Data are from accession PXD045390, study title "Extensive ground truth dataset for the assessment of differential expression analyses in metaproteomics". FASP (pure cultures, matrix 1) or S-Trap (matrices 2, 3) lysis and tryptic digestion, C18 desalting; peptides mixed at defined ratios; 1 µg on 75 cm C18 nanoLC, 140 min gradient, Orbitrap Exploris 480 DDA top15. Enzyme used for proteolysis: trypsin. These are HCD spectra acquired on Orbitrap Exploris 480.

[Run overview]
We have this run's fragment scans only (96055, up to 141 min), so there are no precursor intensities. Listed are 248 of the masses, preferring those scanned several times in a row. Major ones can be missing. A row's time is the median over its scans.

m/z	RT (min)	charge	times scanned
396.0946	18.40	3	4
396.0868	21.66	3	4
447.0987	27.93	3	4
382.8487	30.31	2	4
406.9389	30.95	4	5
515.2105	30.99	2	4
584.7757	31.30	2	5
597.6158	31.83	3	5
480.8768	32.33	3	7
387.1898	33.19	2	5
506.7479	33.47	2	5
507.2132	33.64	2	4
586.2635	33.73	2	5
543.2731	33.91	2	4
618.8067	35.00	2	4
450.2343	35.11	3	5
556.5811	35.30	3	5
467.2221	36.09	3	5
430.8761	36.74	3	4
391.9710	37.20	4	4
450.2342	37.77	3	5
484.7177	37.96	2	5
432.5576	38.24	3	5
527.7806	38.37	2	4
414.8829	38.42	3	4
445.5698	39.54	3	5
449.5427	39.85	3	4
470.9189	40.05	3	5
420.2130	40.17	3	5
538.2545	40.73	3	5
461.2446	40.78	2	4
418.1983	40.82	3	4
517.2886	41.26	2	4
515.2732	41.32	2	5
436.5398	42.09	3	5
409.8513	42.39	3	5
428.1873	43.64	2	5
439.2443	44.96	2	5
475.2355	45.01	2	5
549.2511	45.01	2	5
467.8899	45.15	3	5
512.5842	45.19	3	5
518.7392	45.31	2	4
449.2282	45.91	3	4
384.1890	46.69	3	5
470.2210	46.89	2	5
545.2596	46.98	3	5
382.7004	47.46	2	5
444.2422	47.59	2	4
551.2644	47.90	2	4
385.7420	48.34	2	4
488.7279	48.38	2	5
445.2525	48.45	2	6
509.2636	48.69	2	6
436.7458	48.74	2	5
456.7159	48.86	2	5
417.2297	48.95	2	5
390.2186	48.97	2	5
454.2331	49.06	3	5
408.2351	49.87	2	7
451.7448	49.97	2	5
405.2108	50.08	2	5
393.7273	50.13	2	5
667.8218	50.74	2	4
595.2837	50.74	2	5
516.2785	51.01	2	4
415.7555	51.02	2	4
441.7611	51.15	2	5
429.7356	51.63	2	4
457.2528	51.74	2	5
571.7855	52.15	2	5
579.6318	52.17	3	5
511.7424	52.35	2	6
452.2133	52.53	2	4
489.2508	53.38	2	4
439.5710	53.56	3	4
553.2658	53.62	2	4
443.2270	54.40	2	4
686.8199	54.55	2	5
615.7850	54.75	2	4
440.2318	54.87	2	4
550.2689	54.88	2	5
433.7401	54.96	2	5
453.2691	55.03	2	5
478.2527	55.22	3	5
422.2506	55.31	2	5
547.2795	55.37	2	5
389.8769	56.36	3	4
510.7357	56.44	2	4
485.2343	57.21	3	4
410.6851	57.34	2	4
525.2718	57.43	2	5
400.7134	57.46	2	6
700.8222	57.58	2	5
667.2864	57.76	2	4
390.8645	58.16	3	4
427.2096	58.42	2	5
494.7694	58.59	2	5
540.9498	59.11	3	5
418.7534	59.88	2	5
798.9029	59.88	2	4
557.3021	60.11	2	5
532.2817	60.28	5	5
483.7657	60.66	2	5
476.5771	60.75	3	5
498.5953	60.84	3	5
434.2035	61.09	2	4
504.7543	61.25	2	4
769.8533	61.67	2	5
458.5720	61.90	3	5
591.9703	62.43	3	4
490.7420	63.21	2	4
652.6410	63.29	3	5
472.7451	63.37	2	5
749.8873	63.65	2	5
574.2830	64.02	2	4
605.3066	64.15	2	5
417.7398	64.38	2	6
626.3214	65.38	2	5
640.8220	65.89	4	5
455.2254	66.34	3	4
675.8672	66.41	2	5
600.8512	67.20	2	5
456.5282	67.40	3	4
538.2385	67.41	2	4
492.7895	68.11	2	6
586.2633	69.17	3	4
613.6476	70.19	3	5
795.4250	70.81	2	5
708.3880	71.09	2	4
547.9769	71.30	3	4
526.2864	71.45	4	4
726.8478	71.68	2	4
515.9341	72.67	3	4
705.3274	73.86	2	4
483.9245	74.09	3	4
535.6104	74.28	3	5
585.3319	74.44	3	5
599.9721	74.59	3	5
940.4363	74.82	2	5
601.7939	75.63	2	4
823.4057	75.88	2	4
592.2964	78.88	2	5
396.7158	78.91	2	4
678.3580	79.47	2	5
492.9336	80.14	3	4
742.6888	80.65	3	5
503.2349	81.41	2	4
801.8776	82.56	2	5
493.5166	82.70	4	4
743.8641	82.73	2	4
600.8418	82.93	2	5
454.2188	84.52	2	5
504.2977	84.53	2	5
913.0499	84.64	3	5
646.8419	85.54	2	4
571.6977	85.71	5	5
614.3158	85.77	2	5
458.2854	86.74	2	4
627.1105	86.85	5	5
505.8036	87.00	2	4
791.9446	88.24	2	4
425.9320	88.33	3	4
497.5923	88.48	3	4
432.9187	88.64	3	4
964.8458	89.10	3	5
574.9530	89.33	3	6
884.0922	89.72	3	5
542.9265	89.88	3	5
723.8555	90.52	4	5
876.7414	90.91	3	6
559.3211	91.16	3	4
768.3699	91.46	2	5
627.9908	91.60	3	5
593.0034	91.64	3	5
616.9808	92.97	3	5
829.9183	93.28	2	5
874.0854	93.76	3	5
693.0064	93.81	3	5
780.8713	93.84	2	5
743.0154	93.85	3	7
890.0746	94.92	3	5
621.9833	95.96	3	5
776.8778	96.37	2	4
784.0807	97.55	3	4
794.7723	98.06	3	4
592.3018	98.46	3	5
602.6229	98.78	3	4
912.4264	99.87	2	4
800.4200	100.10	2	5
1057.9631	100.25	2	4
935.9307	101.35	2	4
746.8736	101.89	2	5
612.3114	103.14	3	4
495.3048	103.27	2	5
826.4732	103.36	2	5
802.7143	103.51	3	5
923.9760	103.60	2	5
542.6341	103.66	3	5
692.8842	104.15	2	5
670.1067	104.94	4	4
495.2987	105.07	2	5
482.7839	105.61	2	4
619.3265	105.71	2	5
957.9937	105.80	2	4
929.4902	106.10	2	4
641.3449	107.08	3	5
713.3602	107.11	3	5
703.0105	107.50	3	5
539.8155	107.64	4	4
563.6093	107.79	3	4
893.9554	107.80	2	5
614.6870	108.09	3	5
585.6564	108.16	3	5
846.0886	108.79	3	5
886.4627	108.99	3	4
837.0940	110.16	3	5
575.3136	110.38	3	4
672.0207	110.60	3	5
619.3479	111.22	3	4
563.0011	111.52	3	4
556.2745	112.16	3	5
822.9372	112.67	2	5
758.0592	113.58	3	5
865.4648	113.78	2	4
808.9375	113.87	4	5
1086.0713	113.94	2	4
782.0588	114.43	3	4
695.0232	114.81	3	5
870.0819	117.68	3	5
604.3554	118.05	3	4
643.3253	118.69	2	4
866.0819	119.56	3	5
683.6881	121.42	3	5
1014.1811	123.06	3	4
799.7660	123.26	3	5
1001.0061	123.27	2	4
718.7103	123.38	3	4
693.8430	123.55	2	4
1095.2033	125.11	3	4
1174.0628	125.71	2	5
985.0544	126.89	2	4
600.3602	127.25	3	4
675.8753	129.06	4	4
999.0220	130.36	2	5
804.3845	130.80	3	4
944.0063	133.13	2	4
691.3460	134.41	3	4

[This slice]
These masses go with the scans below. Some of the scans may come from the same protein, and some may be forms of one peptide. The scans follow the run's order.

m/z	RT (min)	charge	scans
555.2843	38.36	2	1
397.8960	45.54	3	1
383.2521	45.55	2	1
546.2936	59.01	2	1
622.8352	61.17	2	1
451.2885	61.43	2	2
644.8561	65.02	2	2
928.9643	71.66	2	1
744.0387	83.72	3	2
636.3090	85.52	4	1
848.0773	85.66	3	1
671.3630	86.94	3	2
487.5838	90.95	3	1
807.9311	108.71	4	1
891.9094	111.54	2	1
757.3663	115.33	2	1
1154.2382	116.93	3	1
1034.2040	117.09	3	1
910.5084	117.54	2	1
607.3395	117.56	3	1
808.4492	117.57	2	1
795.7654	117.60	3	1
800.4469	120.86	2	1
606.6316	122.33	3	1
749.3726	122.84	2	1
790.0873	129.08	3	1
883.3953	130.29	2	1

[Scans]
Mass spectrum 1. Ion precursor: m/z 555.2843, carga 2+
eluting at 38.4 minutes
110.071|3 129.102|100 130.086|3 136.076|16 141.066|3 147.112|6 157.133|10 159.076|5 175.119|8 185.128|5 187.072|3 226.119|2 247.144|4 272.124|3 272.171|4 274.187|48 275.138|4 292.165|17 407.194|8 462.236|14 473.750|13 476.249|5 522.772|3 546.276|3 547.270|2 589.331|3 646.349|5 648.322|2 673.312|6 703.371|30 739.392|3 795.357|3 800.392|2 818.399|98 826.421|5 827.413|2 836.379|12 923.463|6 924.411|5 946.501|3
Ion assignments: 175.119 -> y_1 +R, 274.187 -> y_2 +V, 476.249 -> y_4 +SD, 589.331 -> y_5 +I, 646.349 -> y_6 +G, 703.371 -> y_7 +G, 818.399 -> y_8 +D, 946.501 -> y_9 +K, 473.750 -> y_9^2+, 292.165 -> b_2 +YK, 407.194 -> b_3 +D, 836.379 -> b_8, 800.392 -> y_8-H2O, 275.138 -> b_2-NH3, 546.276 -> precursor-H2O^2+, 136.076 -> Y immonium
Candidates, best first:
#1 YKDGGISDVR - confident, 99%

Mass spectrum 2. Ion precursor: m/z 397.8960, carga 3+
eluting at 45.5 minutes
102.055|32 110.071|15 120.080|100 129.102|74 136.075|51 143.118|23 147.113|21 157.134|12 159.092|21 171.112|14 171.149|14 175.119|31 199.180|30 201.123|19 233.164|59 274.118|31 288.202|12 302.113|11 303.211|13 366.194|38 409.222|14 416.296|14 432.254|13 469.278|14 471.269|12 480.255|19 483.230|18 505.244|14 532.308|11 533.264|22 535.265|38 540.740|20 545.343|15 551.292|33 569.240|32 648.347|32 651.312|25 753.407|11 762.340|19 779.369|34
Ion assignments: 147.113 -> y_1 +K, 303.211 -> y_2 +R, 416.296 -> y_3 +I, 545.343 -> y_4 +E, 129.102 -> y_1-H2O, 102.055 -> E immonium, 120.080 -> F immonium
Candidates, best first:
#1 KLEEFEIRK - confident, 99%
Probable co-eluting peptide: M[+15.9949]PAAFSR, charge 2, m/z 398.19; its peaks: 175.119 -> y_1, 409.222 -> y_3, 480.255 -> y_4, 551.292 -> y_5, 648.347 -> y_6

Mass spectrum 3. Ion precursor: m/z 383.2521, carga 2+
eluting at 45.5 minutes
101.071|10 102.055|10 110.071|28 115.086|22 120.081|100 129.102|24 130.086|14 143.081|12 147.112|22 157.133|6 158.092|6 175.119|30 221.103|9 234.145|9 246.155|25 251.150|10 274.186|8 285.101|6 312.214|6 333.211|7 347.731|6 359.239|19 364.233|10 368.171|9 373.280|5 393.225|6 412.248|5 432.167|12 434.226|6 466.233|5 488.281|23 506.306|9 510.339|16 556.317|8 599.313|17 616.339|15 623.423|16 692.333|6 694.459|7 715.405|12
Ion assignments: 147.112 -> y_1 +K, 373.280 -> y_3 +LI, 510.339 -> y_4 +H, 623.423 -> y_5 +L, 312.214 -> y_5^2+, 694.459 -> y_6 +A, 347.731 -> y_6^2+, 143.081 -> b_2 +AA, 393.225 -> b_4 +LH, 506.306 -> b_5 +L, 129.102 -> y_1-H2O, 130.086 -> y_1-NH3, 115.086 -> a_2, 364.233 -> internal-LHL, 110.071 -> H immonium
Candidates, best first:
#1 AALHLIK - confident, 98%
Probable co-eluting peptide: FM[+15.9949]HVQELAR, charge 3, m/z 382.86; its peaks: 175.119 -> y_1, 246.155 -> y_2, 359.239 -> y_3, 432.167 -> b_3, 488.281 -> y_4, 616.339 -> y_5, 715.405 -> y_6

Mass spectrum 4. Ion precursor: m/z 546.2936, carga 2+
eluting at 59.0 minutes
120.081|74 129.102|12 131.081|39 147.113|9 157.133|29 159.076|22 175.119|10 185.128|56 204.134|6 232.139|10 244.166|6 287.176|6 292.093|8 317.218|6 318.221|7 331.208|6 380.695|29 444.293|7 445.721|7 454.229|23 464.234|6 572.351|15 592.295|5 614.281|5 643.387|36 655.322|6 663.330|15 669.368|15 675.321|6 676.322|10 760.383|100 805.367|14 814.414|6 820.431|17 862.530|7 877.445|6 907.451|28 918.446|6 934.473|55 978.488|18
Ion assignments: 147.113 -> y_1 +K, 464.234 -> y_4 +TTD, 592.295 -> y_5 +Q, 663.330 -> y_6 +A, 760.383 -> y_7 +P, 380.695 -> y_7^2+, 907.451 -> y_8 +F, 454.229 -> y_8^2+, 978.488 -> y_9 +A, 185.128 -> b_2 +IA, 129.102 -> y_1-H2O, 445.721 -> y_8-NH3^2+, 157.133 -> a_2, 614.281 -> internal-PAQTTD, 120.081 -> F immonium
Candidates, best first:
#1 IAFPAQTTDK - tentative, 45%
#2 LAFPAQTTDK - tentative, 45%
I/L variants: identical fragment masses.

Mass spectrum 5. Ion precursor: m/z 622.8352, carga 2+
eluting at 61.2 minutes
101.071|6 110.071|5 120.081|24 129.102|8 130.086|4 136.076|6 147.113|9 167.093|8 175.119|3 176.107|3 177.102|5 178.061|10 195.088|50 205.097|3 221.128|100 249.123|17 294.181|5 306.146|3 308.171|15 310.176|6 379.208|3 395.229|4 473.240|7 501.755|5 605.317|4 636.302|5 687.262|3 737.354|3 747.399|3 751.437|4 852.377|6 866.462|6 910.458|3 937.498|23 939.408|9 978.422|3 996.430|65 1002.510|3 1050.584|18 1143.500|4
Ion assignments: 147.113 -> y_1 +K, 294.181 -> y_2 +F, 395.229 -> y_3 +T, 751.437 -> y_7, 866.462 -> y_8 +D, 937.498 -> y_9 +A, 1050.584 -> y_10 +I, 195.088 -> b_2 +GH, 308.171 -> b_3 +I, 379.208 -> b_4 +A, 737.354 -> b_8, 129.102 -> y_1-H2O, 130.086 -> y_1-NH3, 167.093 -> a_2, 110.071 -> H immonium, 120.081 -> F immonium
Candidates, best first:
#1 GHIADTAALTFK - confident, 99%
Probable co-eluting peptide: TFGSSEYYYK, charge 2, m/z 622.78; its peaks: 249.123 -> b_2, 306.146 -> b_3, 310.176 -> y_2, 473.240 -> y_3, 636.302 -> y_4, 852.377 -> y_6, 939.408 -> y_7, 996.430 -> y_8, 1143.500 -> y_9

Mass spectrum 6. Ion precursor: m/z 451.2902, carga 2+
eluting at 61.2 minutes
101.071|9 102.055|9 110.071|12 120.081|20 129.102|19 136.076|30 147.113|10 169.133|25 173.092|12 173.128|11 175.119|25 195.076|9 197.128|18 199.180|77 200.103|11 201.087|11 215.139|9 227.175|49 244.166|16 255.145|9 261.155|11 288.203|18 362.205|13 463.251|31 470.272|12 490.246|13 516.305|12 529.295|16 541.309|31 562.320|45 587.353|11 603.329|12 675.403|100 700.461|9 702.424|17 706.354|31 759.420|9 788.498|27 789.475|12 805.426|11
Ion assignments: 147.113 -> y_1 +K, 261.155 -> y_3 +GG, 362.205 -> y_4 +T, 463.251 -> y_5 +T, 562.320 -> y_6 +V, 675.403 -> y_7 +I, 227.175 -> b_2 +IL, 129.102 -> y_1-H2O, 173.092 -> y_4-NH3^2+, 199.180 -> a_2
Candidates, best first:
#1 ILIVTTGGK - confident, 99%

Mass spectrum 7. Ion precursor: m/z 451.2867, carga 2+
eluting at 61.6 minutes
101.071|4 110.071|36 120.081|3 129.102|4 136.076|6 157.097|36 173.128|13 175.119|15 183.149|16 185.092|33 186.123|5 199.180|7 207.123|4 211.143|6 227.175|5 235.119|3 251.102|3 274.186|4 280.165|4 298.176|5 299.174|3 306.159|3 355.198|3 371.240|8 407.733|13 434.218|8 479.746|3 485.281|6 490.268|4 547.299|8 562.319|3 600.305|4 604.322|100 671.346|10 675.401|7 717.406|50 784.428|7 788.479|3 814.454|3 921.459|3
The same precursor as scan 6 and at about the same time. Shared peaks include scan 6's b_2, y_6 and y_7.
Ion assignments: 562.319 -> y_6, 675.401 -> y_7 +I, 788.479 -> y_8 +L, 227.175 -> b_2 +IL, 129.102 -> y_1-H2O, 186.123 -> y_2-H2O, 199.180 -> a_2
Candidates, best first:
#1 ILIVTTGGK - fairly confident, 90%
Probable co-eluting peptide: SPIGLQMR, charge 2, m/z 451.25; its peaks: 175.119 -> y_1, 185.092 -> b_2, 298.176 -> b_3, 306.159 -> y_2, 355.198 -> b_4, 434.218 -> y_3, 547.299 -> y_4, 604.322 -> y_5, 717.406 -> y_6

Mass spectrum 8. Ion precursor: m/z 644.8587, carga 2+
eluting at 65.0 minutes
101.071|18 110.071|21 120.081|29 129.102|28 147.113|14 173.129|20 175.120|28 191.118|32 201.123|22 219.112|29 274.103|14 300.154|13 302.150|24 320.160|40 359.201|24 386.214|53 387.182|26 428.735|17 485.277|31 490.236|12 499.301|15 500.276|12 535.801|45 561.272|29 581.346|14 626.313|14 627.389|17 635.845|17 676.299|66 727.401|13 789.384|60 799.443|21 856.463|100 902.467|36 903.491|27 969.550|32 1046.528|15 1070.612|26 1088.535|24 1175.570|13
Ion assignments: 175.120 -> y_1 +R, 386.214 -> y_4 +PGG, 499.301 -> y_5 +L, 627.389 -> y_6 +K, 799.443 -> y_8 +GD, 856.463 -> y_9 +G, 428.735 -> y_9^2+, 969.550 -> y_10 +L, 485.277 -> y_10^2+, 535.801 -> y_11^2+ +T, 219.112 -> b_2 +AF, 320.160 -> b_3 +T, 903.491 -> b_9, 302.150 -> b_3-H2O, 191.118 -> a_2, 635.845 -> precursor-H2O^2+, 120.081 -> F immonium
Candidates, best first:
#1 AFTLGGDKLPGGR - fairly confident, 90%

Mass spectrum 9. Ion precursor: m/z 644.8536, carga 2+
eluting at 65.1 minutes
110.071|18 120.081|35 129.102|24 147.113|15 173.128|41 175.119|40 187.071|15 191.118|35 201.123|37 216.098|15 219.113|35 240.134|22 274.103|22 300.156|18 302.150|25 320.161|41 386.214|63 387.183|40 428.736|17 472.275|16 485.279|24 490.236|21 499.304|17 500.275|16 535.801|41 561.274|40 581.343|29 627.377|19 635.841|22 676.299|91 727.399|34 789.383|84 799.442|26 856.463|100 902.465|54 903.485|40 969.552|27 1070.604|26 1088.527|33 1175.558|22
Same precursor as scan 8 and at about the same time. The peaks in common include that scan's y_4, y_5, y_8, y_9, y_9^2+, y_10, y_10^2+ and y_11^2+.
Ion assignments: 175.119 -> y_1 +R, 386.214 -> y_4 +PGG, 499.304 -> y_5 +L, 799.442 -> y_8 +GDK, 856.463 -> y_9 +G, 428.736 -> y_9^2+, 969.552 -> y_10 +L, 485.279 -> y_10^2+, 1070.604 -> y_11 +T, 535.801 -> y_11^2+, 219.113 -> b_2 +AF, 320.161 -> b_3 +T, 302.150 -> b_3-H2O, 191.118 -> a_2, 120.081 -> F immonium
Candidates, best first:
#1 AFTLGGDKLPGGR - confident, 99%

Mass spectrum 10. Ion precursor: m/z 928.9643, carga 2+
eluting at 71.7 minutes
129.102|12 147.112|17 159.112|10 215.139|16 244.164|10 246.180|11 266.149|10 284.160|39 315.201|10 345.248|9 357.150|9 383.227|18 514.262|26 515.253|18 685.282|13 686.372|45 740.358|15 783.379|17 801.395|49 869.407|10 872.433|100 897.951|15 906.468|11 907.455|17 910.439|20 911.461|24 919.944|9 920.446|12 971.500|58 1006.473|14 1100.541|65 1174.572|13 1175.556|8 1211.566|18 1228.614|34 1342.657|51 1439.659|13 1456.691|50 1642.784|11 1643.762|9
Ion assignments: no assignments
Candidates, best first: not identified

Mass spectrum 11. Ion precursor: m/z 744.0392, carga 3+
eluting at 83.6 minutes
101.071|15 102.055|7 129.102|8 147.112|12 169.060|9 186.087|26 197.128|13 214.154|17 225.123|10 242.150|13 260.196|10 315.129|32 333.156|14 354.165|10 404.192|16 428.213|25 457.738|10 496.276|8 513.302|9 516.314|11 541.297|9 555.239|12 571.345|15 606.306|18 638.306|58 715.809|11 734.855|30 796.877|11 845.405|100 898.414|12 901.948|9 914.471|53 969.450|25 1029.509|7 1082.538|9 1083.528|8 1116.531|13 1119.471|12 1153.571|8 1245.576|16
Ion assignments: 147.112 -> y_1 +K, 260.196 -> y_2 +L, 571.345 -> y_5 +PVD, 796.877 -> y_15^2+, 845.405 -> y_16^2+ +P, 901.948 -> y_17^2+ +L, 186.087 -> b_2 +GQ, 315.129 -> b_3 +E, 428.213 -> b_4 +I, 541.297 -> b_5 +L, 129.102 -> y_1-H2O, 169.060 -> b_2-NH3, 513.302 -> a_5, 101.071 -> Q immonium, 102.055 -> E immonium
Candidates, best first:
#1 GQEILPPSGGDDDHIQPVDLK - fairly confident, 90%
Probable co-eluting peptide: QLESDPWDGIQAK, charge 2, m/z 743.86; its peaks: 242.150 -> b_2, 516.314 -> y_5, 914.471 -> y_8, 1116.531 -> y_10, 1245.576 -> y_11

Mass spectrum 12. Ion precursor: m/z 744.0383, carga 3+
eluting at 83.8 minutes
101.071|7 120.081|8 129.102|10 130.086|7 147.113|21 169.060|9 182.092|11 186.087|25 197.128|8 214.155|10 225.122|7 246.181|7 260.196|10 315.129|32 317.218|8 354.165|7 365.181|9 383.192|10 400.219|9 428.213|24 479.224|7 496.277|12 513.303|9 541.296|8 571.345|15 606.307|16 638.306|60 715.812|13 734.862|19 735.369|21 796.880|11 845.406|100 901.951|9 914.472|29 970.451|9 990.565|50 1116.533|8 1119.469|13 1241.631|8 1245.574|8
The same precursor as scan 11 and at about the same time. Shared peaks include that scan's b_4, b_5, y_1, y_2, y_5, y_15^2+, y_16^2+ and y_17^2+.
Ion assignments: 147.113 -> y_1 +K, 260.196 -> y_2 +L, 571.345 -> y_5 +PVD, 796.880 -> y_15^2+, 845.406 -> y_16^2+ +P, 901.951 -> y_17^2+ +L, 186.087 -> b_2 +GQ, 315.129 -> b_3 +E, 428.213 -> b_4 +I, 541.296 -> b_5 +L, 129.102 -> y_1-H2O, 130.086 -> y_1-NH3, 169.060 -> b_2-NH3, 400.219 -> a_4, 513.303 -> a_5, 197.128 -> internal-PV, 101.071 -> Q immonium
Candidates, best first:
#1 GQEILPPSGGDDDHIQPVDLK - fairly confident, 90%

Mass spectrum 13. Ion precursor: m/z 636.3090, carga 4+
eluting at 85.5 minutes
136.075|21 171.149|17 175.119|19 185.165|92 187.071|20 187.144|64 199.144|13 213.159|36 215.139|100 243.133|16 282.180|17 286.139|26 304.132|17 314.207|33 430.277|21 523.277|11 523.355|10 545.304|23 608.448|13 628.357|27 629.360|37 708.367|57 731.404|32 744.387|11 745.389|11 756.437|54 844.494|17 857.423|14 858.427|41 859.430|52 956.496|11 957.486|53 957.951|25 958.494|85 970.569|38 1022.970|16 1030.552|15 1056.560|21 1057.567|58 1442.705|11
Ion assignments: 175.119 -> y_1 +R, 430.277 -> y_4 +ALA, 545.304 -> y_5 +D, 708.367 -> y_6 +Y, 1442.705 -> y_13, 1022.970 -> y_18^2+, 213.159 -> b_2 +IV, 185.165 -> a_2, 286.139 -> internal-VGE, 136.075 -> Y immonium
Candidates, best first:
#1 IVGEVMGNYHPHGDQSIYDALAR - fairly confident, 90%
Probable co-eluting peptide: TLVVNDPAWVR, charge 2, m/z 635.35; its peaks: 215.139 -> b_2, 314.207 -> b_3, 628.357 -> y_5, 857.423 -> y_7, 956.496 -> y_8

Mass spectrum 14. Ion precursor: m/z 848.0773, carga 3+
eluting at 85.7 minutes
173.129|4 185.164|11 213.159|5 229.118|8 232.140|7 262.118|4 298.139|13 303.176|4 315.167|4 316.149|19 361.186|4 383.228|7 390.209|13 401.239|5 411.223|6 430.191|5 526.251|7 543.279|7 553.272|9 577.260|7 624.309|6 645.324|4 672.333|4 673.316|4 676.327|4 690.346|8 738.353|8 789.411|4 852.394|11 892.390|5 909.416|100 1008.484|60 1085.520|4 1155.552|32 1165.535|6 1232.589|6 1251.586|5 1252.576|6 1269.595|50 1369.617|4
Ion assignments: 411.223 -> y_7^2+, 673.316 -> y_12^2+, 1165.535 -> y_21^2+, 213.159 -> b_2 +IV, 690.346 -> y_6-H2O, 852.394 -> b_16-H2O^2+, 909.416 -> b_17-NH3^2+, 185.164 -> a_2
Candidates, best first:
#1 IVGEVMGNYHPHGDQSIYDALAR - tentative, 60%

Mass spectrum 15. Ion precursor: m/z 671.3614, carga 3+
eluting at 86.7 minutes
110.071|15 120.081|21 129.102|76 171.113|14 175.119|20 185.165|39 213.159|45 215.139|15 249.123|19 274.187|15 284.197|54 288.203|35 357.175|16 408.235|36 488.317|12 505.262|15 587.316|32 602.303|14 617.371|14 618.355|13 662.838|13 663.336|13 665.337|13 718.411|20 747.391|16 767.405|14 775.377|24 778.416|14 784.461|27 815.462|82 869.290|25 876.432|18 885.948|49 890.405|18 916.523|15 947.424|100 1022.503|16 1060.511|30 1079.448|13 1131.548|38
Ion assignments: 175.119 -> y_1 +R, 288.203 -> y_2 +I, 602.303 -> y_10^2+, 885.948 -> y_15^2+
Candidates, best first:
#1 KLPLLEDIRDESAEDIR - fairly confident, 85%
Probable co-eluting peptide: VLAIGDGMPTDVR, charge 2, m/z 672.35; its peaks: 213.159 -> b_2, 274.187 -> y_2, 284.197 -> b_3, 587.316 -> y_5, 775.377 -> y_7, 890.405 -> y_8, 947.424 -> y_9, 1060.511 -> y_10, 1131.548 -> y_11

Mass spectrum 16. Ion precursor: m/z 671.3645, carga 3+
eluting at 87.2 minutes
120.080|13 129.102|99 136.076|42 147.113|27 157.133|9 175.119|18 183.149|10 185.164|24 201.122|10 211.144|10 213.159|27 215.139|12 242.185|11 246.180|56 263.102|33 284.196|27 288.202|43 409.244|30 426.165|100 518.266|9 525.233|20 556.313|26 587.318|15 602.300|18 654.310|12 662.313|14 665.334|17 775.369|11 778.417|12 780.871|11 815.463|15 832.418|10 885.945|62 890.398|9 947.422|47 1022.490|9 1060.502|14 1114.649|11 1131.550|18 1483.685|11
Same precursor as scan 15 and at about the same time. Shared peaks include that scan's y_1, y_2, y_10^2+ and y_15^2+.
Ion assignments: 175.119 -> y_1 +R, 288.202 -> y_2 +I, 602.300 -> y_10^2+, 780.871 -> y_13^2+ +LED, 885.945 -> y_15^2+ +PL, 242.185 -> b_2 +KL
Candidates, best first:
#1 KLPLLEDIRDESAEDIR - fairly confident, 90%
Probable co-eluting peptide: VLAIGDGMPTDVR, charge 2, m/z 672.35; its peaks: 213.159 -> b_2, 284.196 -> b_3, 587.318 -> y_5, 775.369 -> y_7, 890.398 -> y_8, 947.422 -> y_9, 1060.502 -> y_10, 1131.550 -> y_11

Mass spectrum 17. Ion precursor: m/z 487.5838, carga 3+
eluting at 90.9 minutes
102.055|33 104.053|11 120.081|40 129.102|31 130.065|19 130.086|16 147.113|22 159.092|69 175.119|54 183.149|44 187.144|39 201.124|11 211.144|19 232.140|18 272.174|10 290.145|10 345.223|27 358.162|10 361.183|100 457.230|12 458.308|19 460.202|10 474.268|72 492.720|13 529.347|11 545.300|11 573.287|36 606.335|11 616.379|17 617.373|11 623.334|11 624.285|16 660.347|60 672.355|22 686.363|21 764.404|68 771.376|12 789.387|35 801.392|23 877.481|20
Ion assignments: 175.119 -> y_1 +R, 290.145 -> y_2 +D, 361.183 -> y_3 +A, 474.268 -> y_4 +L, 660.347 -> y_5 +W, 789.387 -> y_6 +E, 460.202 -> b_4, 573.287 -> b_5 +L, 672.355 -> b_6 +V, 801.392 -> b_7 +E, 771.376 -> y_6-H2O, 358.162 -> internal-DEL, 457.230 -> internal-DELV, 102.055 -> E immonium, 159.092 -> W immonium
Candidates, best first:
#1 SKDELVEWLADR - confident, 99%

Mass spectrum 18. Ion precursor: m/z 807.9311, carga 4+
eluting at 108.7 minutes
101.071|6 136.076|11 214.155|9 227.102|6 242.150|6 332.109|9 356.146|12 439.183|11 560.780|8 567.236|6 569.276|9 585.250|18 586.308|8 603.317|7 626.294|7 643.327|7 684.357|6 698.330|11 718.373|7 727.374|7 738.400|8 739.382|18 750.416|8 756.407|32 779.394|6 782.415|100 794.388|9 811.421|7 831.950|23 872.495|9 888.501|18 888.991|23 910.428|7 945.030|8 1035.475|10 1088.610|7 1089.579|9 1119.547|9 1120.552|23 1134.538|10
Ion assignments: 603.317 -> y_5, 872.495 -> y_8 +AVV, 684.357 -> y_13^2+, 782.415 -> y_15^2+ +PV, 831.950 -> y_16^2+ +V, 888.501 -> y_17^2+ +L, 945.030 -> y_18^2+ +L, 242.150 -> b_2 +QI, 586.308 -> b_5 +MNV, 643.327 -> b_6 +G, 756.407 -> b_7 +L, 569.276 -> b_5-NH3, 626.294 -> b_6-NH3, 738.400 -> b_7-H2O, 739.382 -> b_7-NH3, 101.071 -> a_1, 214.155 -> a_2, 227.102 -> internal-PE, 356.146 -> internal-PEE, 585.250 -> internal-PEETQ
Candidates, best first:
#1 QIMNVGLPEETQLLVPVSGDHVAVVGENRK - fairly confident, 90%

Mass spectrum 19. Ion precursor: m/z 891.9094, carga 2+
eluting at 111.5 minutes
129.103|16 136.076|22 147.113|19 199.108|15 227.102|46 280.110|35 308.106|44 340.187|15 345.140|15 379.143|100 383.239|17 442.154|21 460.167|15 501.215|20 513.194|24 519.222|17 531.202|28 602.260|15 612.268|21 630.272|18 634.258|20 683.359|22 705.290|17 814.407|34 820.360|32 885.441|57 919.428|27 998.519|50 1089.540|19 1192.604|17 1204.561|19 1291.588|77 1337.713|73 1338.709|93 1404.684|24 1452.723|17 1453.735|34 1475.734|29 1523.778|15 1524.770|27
Ion assignments: 820.360 -> y_7, 919.428 -> y_8 +V, 1089.540 -> y_10 +GL, 1204.561 -> y_11 +D, 1291.588 -> y_12 +S, 1404.684 -> y_13 +I, 1475.734 -> y_14 +A, 308.106 -> b_2 +C[+57.0215]F, 379.143 -> b_3 +A, 280.110 -> a_2
Candidates, best first:
#1 C[+57.0215]FAISDGLVWEDSAGR - fairly confident, 90%
Probable co-eluting peptide: ADGSEAVASGATMADPEIIAMNWHVK, charge 3, m/z 891.09; its peaks: 147.113 -> y_1, 383.239 -> y_3, 460.167 -> b_5, 531.202 -> b_6, 630.272 -> b_7, 683.359 -> y_5, 814.407 -> y_6, 885.441 -> y_7, 998.519 -> y_8, 1337.713 -> y_11, 1452.723 -> y_12, 1523.778 -> y_13

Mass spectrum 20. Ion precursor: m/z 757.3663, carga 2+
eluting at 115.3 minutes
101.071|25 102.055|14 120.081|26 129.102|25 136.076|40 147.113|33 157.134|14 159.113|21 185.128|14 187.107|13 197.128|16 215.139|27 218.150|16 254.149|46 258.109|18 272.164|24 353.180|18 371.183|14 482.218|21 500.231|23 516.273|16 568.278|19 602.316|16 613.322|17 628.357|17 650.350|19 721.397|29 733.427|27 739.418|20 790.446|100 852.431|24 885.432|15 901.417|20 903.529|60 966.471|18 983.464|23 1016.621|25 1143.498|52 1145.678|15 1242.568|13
Ion assignments: 147.113 -> y_1 +K, 650.350 -> y_6, 721.397 -> y_7 +A, 852.431 -> y_8 +M, 983.464 -> y_9 +M, 1143.498 -> y_10 +C[+57.0215], 1242.568 -> y_11 +V, 272.164 -> b_3 +ASL, 129.102 -> y_1-H2O, 254.149 -> b_3-H2O, 120.081 -> F immonium
Candidates, best first:
#1 ASLVC[+57.0215]MMAGADFIK - fairly confident, 90%

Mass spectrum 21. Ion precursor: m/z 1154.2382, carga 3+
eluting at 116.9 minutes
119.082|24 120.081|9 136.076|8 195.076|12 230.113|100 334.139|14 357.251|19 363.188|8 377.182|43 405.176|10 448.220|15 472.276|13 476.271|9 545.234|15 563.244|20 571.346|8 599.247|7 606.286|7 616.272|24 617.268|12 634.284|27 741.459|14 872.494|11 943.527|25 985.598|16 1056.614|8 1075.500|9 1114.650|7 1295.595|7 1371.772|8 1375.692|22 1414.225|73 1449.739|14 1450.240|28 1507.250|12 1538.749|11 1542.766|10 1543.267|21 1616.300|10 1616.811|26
Ion assignments: 363.188 -> y_3 +SEK, 476.271 -> y_4 +I, 985.598 -> y_9, 1371.772 -> y_12 +EKE, 1414.225 -> y_25^2+, 1449.739 -> y_26^2+ +A, 1507.250 -> y_27^2+ +D, 1542.766 -> y_28^2+ +A, 1616.300 -> y_29^2+ +F, 230.113 -> b_2 +TQ, 377.182 -> b_3 +F, 448.220 -> b_4 +A, 563.244 -> b_5 +D, 634.284 -> b_6 +A, 545.234 -> b_5-H2O, 616.272 -> b_6-H2O, 606.286 -> a_6, 334.139 -> internal-FAD, 405.176 -> internal-FADA, 120.081 -> F immonium, 1450.240 -> y_26^2+ isotope, 1543.267 -> y_28^2+ isotope, 1616.811 -> y_29^2+ isotope
Candidates, best first:
#1 TQFADAPETDEEAIQQAMIEKEPITVVISEK - fairly confident, 90%
Probable co-eluting peptide: VLDKNEDNFGYNAQTSEYGDM[+15.9949]IAMGIVDPLK, charge 3, m/z 1155.20; its peaks: 357.251 -> y_3, 472.276 -> y_4, 571.346 -> y_5, 872.494 -> y_8, 943.527 -> y_9, 1056.614 -> y_10, 1075.500 -> b_9, 1295.595 -> b_11, 1375.692 -> y_13

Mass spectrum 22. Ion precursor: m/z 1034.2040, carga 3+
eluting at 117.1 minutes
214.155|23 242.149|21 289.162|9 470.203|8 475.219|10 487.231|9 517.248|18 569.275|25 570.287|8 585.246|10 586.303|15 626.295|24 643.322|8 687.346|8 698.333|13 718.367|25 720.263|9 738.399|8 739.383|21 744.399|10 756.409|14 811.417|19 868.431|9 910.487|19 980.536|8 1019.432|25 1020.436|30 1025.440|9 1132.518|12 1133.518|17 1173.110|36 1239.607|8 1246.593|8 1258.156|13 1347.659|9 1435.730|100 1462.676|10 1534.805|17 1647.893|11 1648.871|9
Compared with scan 18, the neutral mass is about 128.11 Da lighter. Recurring here: scan 18's b_2, b_5, b_6 and b_7. Shifted by that mass, divided by the ion's charge: that scan's y_5 to 475.219 (y_4 here), y_8 to 744.399 (y_7 here), y_15^2+ to 718.367 (y_14^2+ here).
Ion assignments: 289.162 -> y_2 +NR, 475.219 -> y_4 +GE, 744.399 -> y_7 +AVV, 980.536 -> y_9 +HV, 1239.607 -> y_12 +SGD, 1435.730 -> y_14 +PV, 718.367 -> y_14^2+, 1534.805 -> y_15 +V, 1647.893 -> y_16 +L, 1173.110 -> y_22^2+, 1258.156 -> y_24^2+ +GL, 242.149 -> b_2 +QI, 487.231 -> b_4 +MN, 586.303 -> b_5 +V, 643.322 -> b_6 +G, 756.409 -> b_7 +L, 470.203 -> b_4-NH3, 569.275 -> b_5-NH3, 626.295 -> b_6-NH3, 738.399 -> b_7-H2O, 739.383 -> b_7-NH3, 1648.871 -> b_15-NH3, 214.155 -> a_2, 698.333 -> internal-PEETQL
Candidates, best first:
#1 QIMNVGLPEETQLLVPVSGDHVAVVGENR - fairly confident, 90%

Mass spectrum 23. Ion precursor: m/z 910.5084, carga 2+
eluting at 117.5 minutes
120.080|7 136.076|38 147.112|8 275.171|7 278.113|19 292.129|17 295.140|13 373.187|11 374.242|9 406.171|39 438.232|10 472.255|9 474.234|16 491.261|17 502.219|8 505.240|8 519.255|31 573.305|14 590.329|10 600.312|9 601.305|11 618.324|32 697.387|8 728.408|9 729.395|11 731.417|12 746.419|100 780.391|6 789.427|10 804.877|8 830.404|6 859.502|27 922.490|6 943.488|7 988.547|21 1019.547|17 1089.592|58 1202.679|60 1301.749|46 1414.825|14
Ion assignments: 147.112 -> y_1 +K, 275.171 -> y_2 +Q, 374.242 -> y_3 +V, 746.419 -> y_6 +PFQ, 859.502 -> y_7 +I, 988.547 -> y_8 +E, 1089.592 -> y_9 +T, 1202.679 -> y_10 +I, 1301.749 -> y_11 +V, 1414.825 -> y_12 +I, 278.113 -> b_3 +GGY, 406.171 -> b_4 +Q, 519.255 -> b_5 +I, 618.324 -> b_6 +V, 729.395 -> y_6-NH3, 600.312 -> b_6-H2O, 943.488 -> b_9-H2O, 491.261 -> a_5, 590.329 -> a_6, 292.129 -> internal-YQ, 373.187 -> internal-PFQ, 472.255 -> internal-PFQV, 120.080 -> F immonium, 136.076 -> Y immonium
Candidates, best first:
#1 GGYQIVITEIPFQVQK - fairly confident, 90%

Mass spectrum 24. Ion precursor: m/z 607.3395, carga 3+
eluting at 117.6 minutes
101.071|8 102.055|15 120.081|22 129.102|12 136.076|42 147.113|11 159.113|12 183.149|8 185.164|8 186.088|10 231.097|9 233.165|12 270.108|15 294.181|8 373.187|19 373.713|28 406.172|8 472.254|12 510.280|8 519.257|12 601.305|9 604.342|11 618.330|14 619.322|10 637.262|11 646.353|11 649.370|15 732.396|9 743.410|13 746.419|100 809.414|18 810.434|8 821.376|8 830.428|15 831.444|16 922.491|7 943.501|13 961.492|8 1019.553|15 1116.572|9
The same neutral mass as scan 23, in a different charge state and at about the same time. Shared peaks include scan 23's b_4, b_5, b_6, y_1 and y_6.
Ion assignments: 147.113 -> y_1 +K, 649.370 -> y_5, 746.419 -> y_6 +P, 373.713 -> y_6^2+, 406.172 -> b_4, 519.257 -> b_5 +I, 618.330 -> b_6 +V, 961.492 -> b_9 +ITE, 129.102 -> y_1-H2O, 231.097 -> internal-TE, 373.187 -> internal-PFQ, 472.254 -> internal-PFQV, 101.071 -> Q immonium, 102.055 -> E immonium, 120.081 -> F immonium, 136.076 -> Y immonium
Candidates, best first:
#1 GGYQIVITEIPFQVQK - fairly confident, 90%
Probable co-eluting peptide: FGAETLIAPLYGNLSQK, charge 3, m/z 608.00; its peaks: 646.353 -> y_6, 732.396 -> b_7, 809.414 -> y_7, 1019.553 -> y_9

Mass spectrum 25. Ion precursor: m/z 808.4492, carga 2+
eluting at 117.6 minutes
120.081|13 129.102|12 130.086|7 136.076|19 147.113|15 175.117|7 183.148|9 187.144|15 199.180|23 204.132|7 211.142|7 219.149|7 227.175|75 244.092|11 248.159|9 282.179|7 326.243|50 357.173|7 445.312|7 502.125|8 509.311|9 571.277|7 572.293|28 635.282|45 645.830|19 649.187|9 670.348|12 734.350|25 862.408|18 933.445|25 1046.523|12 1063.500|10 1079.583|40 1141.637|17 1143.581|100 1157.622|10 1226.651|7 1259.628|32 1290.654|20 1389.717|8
Ion assignments: 175.117 -> y_1 +R, 635.282 -> y_5, 734.350 -> y_6 +V, 862.408 -> y_7 +Q, 933.445 -> y_8 +A, 1046.523 -> y_9 +L, 1143.581 -> y_10 +P, 572.293 -> y_10^2+, 1290.654 -> y_11 +F, 645.830 -> y_11^2+, 1389.717 -> y_12 +V, 227.175 -> b_2 +LL, 326.243 -> b_3 +V, 670.348 -> y_6-CH4SO, 1079.583 -> y_10-CH4SO, 1226.651 -> y_11-CH4SO, 199.180 -> a_2, 183.148 -> internal-PL-CO, 211.142 -> internal-PL, 282.179 -> internal-PLA, 509.311 -> internal-PLAQV, 120.081 -> F immonium
Candidates, best first:
#1 LLVFPLAQVPEM[+15.9949]SR - confident, 99%

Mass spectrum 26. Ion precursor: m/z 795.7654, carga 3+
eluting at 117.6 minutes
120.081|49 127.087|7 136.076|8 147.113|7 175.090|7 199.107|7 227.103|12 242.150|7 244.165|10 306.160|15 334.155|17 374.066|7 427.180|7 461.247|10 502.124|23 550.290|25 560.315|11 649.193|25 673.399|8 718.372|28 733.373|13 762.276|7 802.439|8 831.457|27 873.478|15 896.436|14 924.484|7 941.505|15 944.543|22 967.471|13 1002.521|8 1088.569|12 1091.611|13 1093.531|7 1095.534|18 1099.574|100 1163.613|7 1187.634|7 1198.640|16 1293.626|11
Ion assignments: 461.247 -> y_4, 560.315 -> y_5 +V, 673.399 -> y_6 +L, 802.439 -> y_7 +E, 873.478 -> y_8 +A, 1002.521 -> y_9 +E, 1099.574 -> y_10 +P, 550.290 -> y_10^2+, 1198.640 -> y_11 +V, 242.150 -> b_2 +QL, 941.505 -> b_10, 1088.569 -> b_11 +F, 1187.634 -> b_12 +V, 924.484 -> b_10-NH3, 199.107 -> internal-PE-CO, 227.103 -> internal-PE, 427.180 -> internal-PEAE, 120.081 -> F immonium
Candidates, best first:
#1 QLIVSTAGNGFVVPEAELVANTR - confident, 99%
Probable co-eluting peptide: WFIFNSPSNPTGAAYTQDELK, charge 3, m/z 796.05; its peaks: 147.113 -> y_1, 334.155 -> b_2, 733.373 -> y_6, 896.436 -> y_7, 967.471 -> y_8, 1095.534 -> y_10, 1293.626 -> y_12

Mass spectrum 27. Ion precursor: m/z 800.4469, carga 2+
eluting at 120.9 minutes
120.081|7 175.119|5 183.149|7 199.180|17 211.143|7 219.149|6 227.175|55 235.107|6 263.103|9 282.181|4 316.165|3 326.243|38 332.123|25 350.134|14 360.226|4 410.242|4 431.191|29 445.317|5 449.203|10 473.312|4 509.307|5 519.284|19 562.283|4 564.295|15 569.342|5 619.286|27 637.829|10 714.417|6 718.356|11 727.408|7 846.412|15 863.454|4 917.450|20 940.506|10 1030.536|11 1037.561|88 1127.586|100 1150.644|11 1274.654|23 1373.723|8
Against scan 25, this peptide measures about 16.00 Da lighter. The peaks in common include scan 25's b_2, b_3 and y_1. Shifted by that mass: that scan's y_5 to 619.286, y_6 to 718.356, y_7 to 846.412, y_8 to 917.450, y_9 to 1030.536.
Ion assignments: 175.119 -> y_1 +R, 619.286 -> y_5, 718.356 -> y_6 +V, 846.412 -> y_7 +Q, 917.450 -> y_8 +A, 1030.536 -> y_9 +L, 1127.586 -> y_10 +P, 564.295 -> y_10^2+, 1274.654 -> y_11 +F, 637.829 -> y_11^2+, 1373.723 -> y_12 +V, 227.175 -> b_2 +LL, 326.243 -> b_3 +V, 473.312 -> b_4 +F, 199.180 -> a_2, 445.317 -> a_4, 183.149 -> internal-PL-CO, 211.143 -> internal-PL, 282.181 -> internal-PLA, 360.226 -> internal-LVF, 410.242 -> internal-PLAQ, 509.307 -> internal-PLAQV, 120.081 -> F immonium
Candidates, best first:
#1 LLVFPLAQVPEMSR - confident, 99%
Probable co-eluting peptide: DFSVLPPEPTLLDR, charge 2, m/z 799.93; its peaks: 263.103 -> b_2, 350.134 -> b_3, 449.203 -> b_4, 562.283 -> b_5, 714.417 -> y_6, 940.506 -> y_8, 1037.561 -> y_9, 1150.644 -> y_10

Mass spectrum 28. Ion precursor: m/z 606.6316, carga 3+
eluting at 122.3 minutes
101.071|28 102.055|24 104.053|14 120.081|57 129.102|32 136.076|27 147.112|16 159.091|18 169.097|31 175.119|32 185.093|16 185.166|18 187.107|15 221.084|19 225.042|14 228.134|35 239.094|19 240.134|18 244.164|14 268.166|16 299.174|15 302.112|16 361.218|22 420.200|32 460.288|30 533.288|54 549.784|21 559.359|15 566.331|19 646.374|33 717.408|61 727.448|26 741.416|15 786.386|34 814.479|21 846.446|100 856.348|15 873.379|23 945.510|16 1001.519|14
Ion assignments: 175.119 -> y_1 +R, 420.200 -> y_3 +NM, 533.288 -> y_4 +L, 646.374 -> y_5 +I, 717.408 -> y_6 +A, 846.446 -> y_7 +E, 945.510 -> y_8 +V, 302.112 -> b_2 +WD, 873.379 -> b_7, 856.348 -> b_7-NH3, 101.071 -> Q immonium, 102.055 -> E immonium, 104.053 -> M immonium, 159.091 -> W immonium
Candidates, best first:
#1 WDLTDNQVEAILNMR - confident, 99%

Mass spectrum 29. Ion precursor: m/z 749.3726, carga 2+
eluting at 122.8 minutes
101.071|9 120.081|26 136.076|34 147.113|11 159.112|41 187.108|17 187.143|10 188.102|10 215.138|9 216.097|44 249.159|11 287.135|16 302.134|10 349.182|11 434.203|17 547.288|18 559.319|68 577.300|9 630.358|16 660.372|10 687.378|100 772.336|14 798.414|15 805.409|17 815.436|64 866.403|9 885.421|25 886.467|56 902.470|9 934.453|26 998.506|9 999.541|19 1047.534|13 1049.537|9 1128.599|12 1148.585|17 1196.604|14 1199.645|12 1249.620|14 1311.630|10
Ion assignments: 147.113 -> y_1 +K, 772.336 -> y_6, 885.421 -> y_7 +L, 998.506 -> y_8 +I, 1196.604 -> y_10 +PT, 1311.630 -> y_11 +D, 187.108 -> b_2 +SV, 302.134 -> b_3 +D, 159.112 -> a_2, 120.081 -> F immonium
Candidates, best first:
#1 SVDPTILMESMFK - confident, 99%
Probable co-eluting peptide: NTAFLIQNFAELAQGAPISSR, charge 3, m/z 750.07; its peaks: 216.097 -> b_2, 287.135 -> b_3, 349.182 -> y_3, 434.203 -> b_4, 547.288 -> b_5, 559.319 -> y_5, 630.358 -> y_6, 660.372 -> b_6, 687.378 -> y_7, 815.436 -> y_8, 886.467 -> y_9, 902.470 -> b_8, 1049.537 -> b_9, 1128.599 -> y_11, 1249.620 -> b_11

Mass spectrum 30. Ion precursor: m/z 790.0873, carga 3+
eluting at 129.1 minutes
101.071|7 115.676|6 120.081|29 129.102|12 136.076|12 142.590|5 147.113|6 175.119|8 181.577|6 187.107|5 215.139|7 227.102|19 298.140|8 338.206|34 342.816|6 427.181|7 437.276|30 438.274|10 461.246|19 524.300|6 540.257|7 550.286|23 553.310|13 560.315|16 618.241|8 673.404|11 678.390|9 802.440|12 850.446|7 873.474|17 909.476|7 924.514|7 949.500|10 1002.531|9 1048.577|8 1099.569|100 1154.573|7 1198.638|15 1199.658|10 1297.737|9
Compared with scan 26, this peptide measures about 17.03 Da lighter. Recurring here: that scan's y_5, y_6, y_7, y_8, y_9, y_10, y_10^2+ and y_11.
Ion assignments: 175.119 -> y_1 +R, 461.246 -> y_4 +ANT, 560.315 -> y_5 +V, 673.404 -> y_6 +L, 802.440 -> y_7 +E, 873.474 -> y_8 +A, 1002.531 -> y_9 +E, 1099.569 -> y_10 +P, 550.286 -> y_10^2+, 1198.638 -> y_11 +V, 1297.737 -> y_12 +V, 338.206 -> b_3 +[-17.0265]-QLI, 437.276 -> b_4 +V, 524.300 -> b_5 +S, 678.390 -> b_7-H2O, 850.446 -> b_9-NH3, 187.107 -> internal-VS, 227.102 -> internal-PE, 298.140 -> internal-PEA, 427.181 -> internal-PEAE, 101.071 -> Q immonium, 120.081 -> F immonium
Candidates, best first:
#1 [-17.0265]-QLIVSTAGNGFVVPEAELVANTR - confident, 99%

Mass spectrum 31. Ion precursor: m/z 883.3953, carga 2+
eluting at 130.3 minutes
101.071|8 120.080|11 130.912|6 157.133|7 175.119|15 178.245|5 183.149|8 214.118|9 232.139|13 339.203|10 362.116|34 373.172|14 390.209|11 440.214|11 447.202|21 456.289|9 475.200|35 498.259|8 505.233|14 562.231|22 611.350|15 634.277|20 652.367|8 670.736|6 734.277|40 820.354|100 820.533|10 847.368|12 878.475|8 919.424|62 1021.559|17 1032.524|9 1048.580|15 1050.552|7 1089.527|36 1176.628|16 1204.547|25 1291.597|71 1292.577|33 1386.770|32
Relative to scan 19, this peptide measures about 17.03 Da lighter. The peaks in common include that scan's y_7, y_8, y_10, y_11 and y_12. Moved by the same mass: scan 19's b_3 to 362.116.
Ion assignments: 175.119 -> y_1 +R, 232.139 -> y_2 +G, 390.209 -> y_4 +SA, 505.233 -> y_5 +D, 634.277 -> y_6 +E, 820.354 -> y_7 +W, 919.424 -> y_8 +V, 1089.527 -> y_10 +GL, 1204.547 -> y_11 +D, 1291.597 -> y_12 +S, 362.116 -> b_3 +C[+39.9949]FA, 475.200 -> b_4 +I, 562.231 -> b_5 +S, 734.277 -> b_7 +DG, 847.368 -> b_8 +L, 447.202 -> a_4, 373.172 -> internal-ISDG, 120.080 -> F immonium
Candidates, best first:
#1 C[+39.9949]FAISDGLVWEDSAGR - leaning, 70%

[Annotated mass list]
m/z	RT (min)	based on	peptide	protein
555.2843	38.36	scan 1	YKDGGISDVR	parC
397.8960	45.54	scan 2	KLEEFEIRK	parC
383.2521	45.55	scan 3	AALHLIK	parC
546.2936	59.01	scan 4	IAFPAQTTDK (I or L uncertain)	parC
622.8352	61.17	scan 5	GHIADTAALTFK	parC
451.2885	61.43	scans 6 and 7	ILIVTTGGK	parC
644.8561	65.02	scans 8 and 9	AFTLGGDKLPGGR	parC
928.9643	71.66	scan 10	unknown	-
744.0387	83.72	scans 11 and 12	GQEILPPSGGDDDHIQPVDLK	parC
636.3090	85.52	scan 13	IVGEVMGNYHPHGDQSIYDALAR	parC
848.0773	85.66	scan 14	IVGEVMGNYHPHGDQSIYDALAR (uncertain)	parC, if the peptide is right
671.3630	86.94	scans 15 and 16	KLPLLEDIRDESAEDIR	parC
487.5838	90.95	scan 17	SKDELVEWLADR	parC
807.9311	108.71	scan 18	QIMNVGLPEETQLLVPVSGDHVAVVGENRK	parC
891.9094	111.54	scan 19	C[+57.0215]FAISDGLVWEDSAGR	parC
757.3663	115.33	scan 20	ASLVC[+57.0215]MMAGADFIK	-
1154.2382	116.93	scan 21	TQFADAPETDEEAIQQAMIEKEPITVVISEK	parC
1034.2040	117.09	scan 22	QIMNVGLPEETQLLVPVSGDHVAVVGENR	parC
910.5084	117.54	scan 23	GGYQIVITEIPFQVQK	parC
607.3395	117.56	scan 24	GGYQIVITEIPFQVQK	parC
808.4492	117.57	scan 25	LLVFPLAQVPEM[+15.9949]SR	parC
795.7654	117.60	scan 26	QLIVSTAGNGFVVPEAELVANTR	parC
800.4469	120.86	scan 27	LLVFPLAQVPEMSR	parC
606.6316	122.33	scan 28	WDLTDNQVEAILNMR	parC
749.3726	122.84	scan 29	SVDPTILMESMFK	parC
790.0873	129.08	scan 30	[-17.0265]-QLIVSTAGNGFVVPEAELVANTR	parC
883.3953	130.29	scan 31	C[+39.9949]FAISDGLVWEDSAGR (uncertain)	parC, if the peptide is right

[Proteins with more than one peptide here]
- Scans 1, 2, 3, 4, 5, 6, 7, 8, 9, 11, 12, 13, 15, 16, 17, 18, 19, 21, 22, 23, 24, 25, 26, 27, 28, 29 and 30: 20 peptides of DNA topoisomerase 4 subunit A (parC, Q1MIV6, Rhizobium johnstonii). These scans cover residues 2-22, 77-99, 201-207, 263-278, 293-309, 318-330, 420-434, 440-448, 496-526, 534-545, 552-583, 613-635, 639-682, 691-716 and 721-732 of its 751 residues. Scans 14 and 31 may belong here too.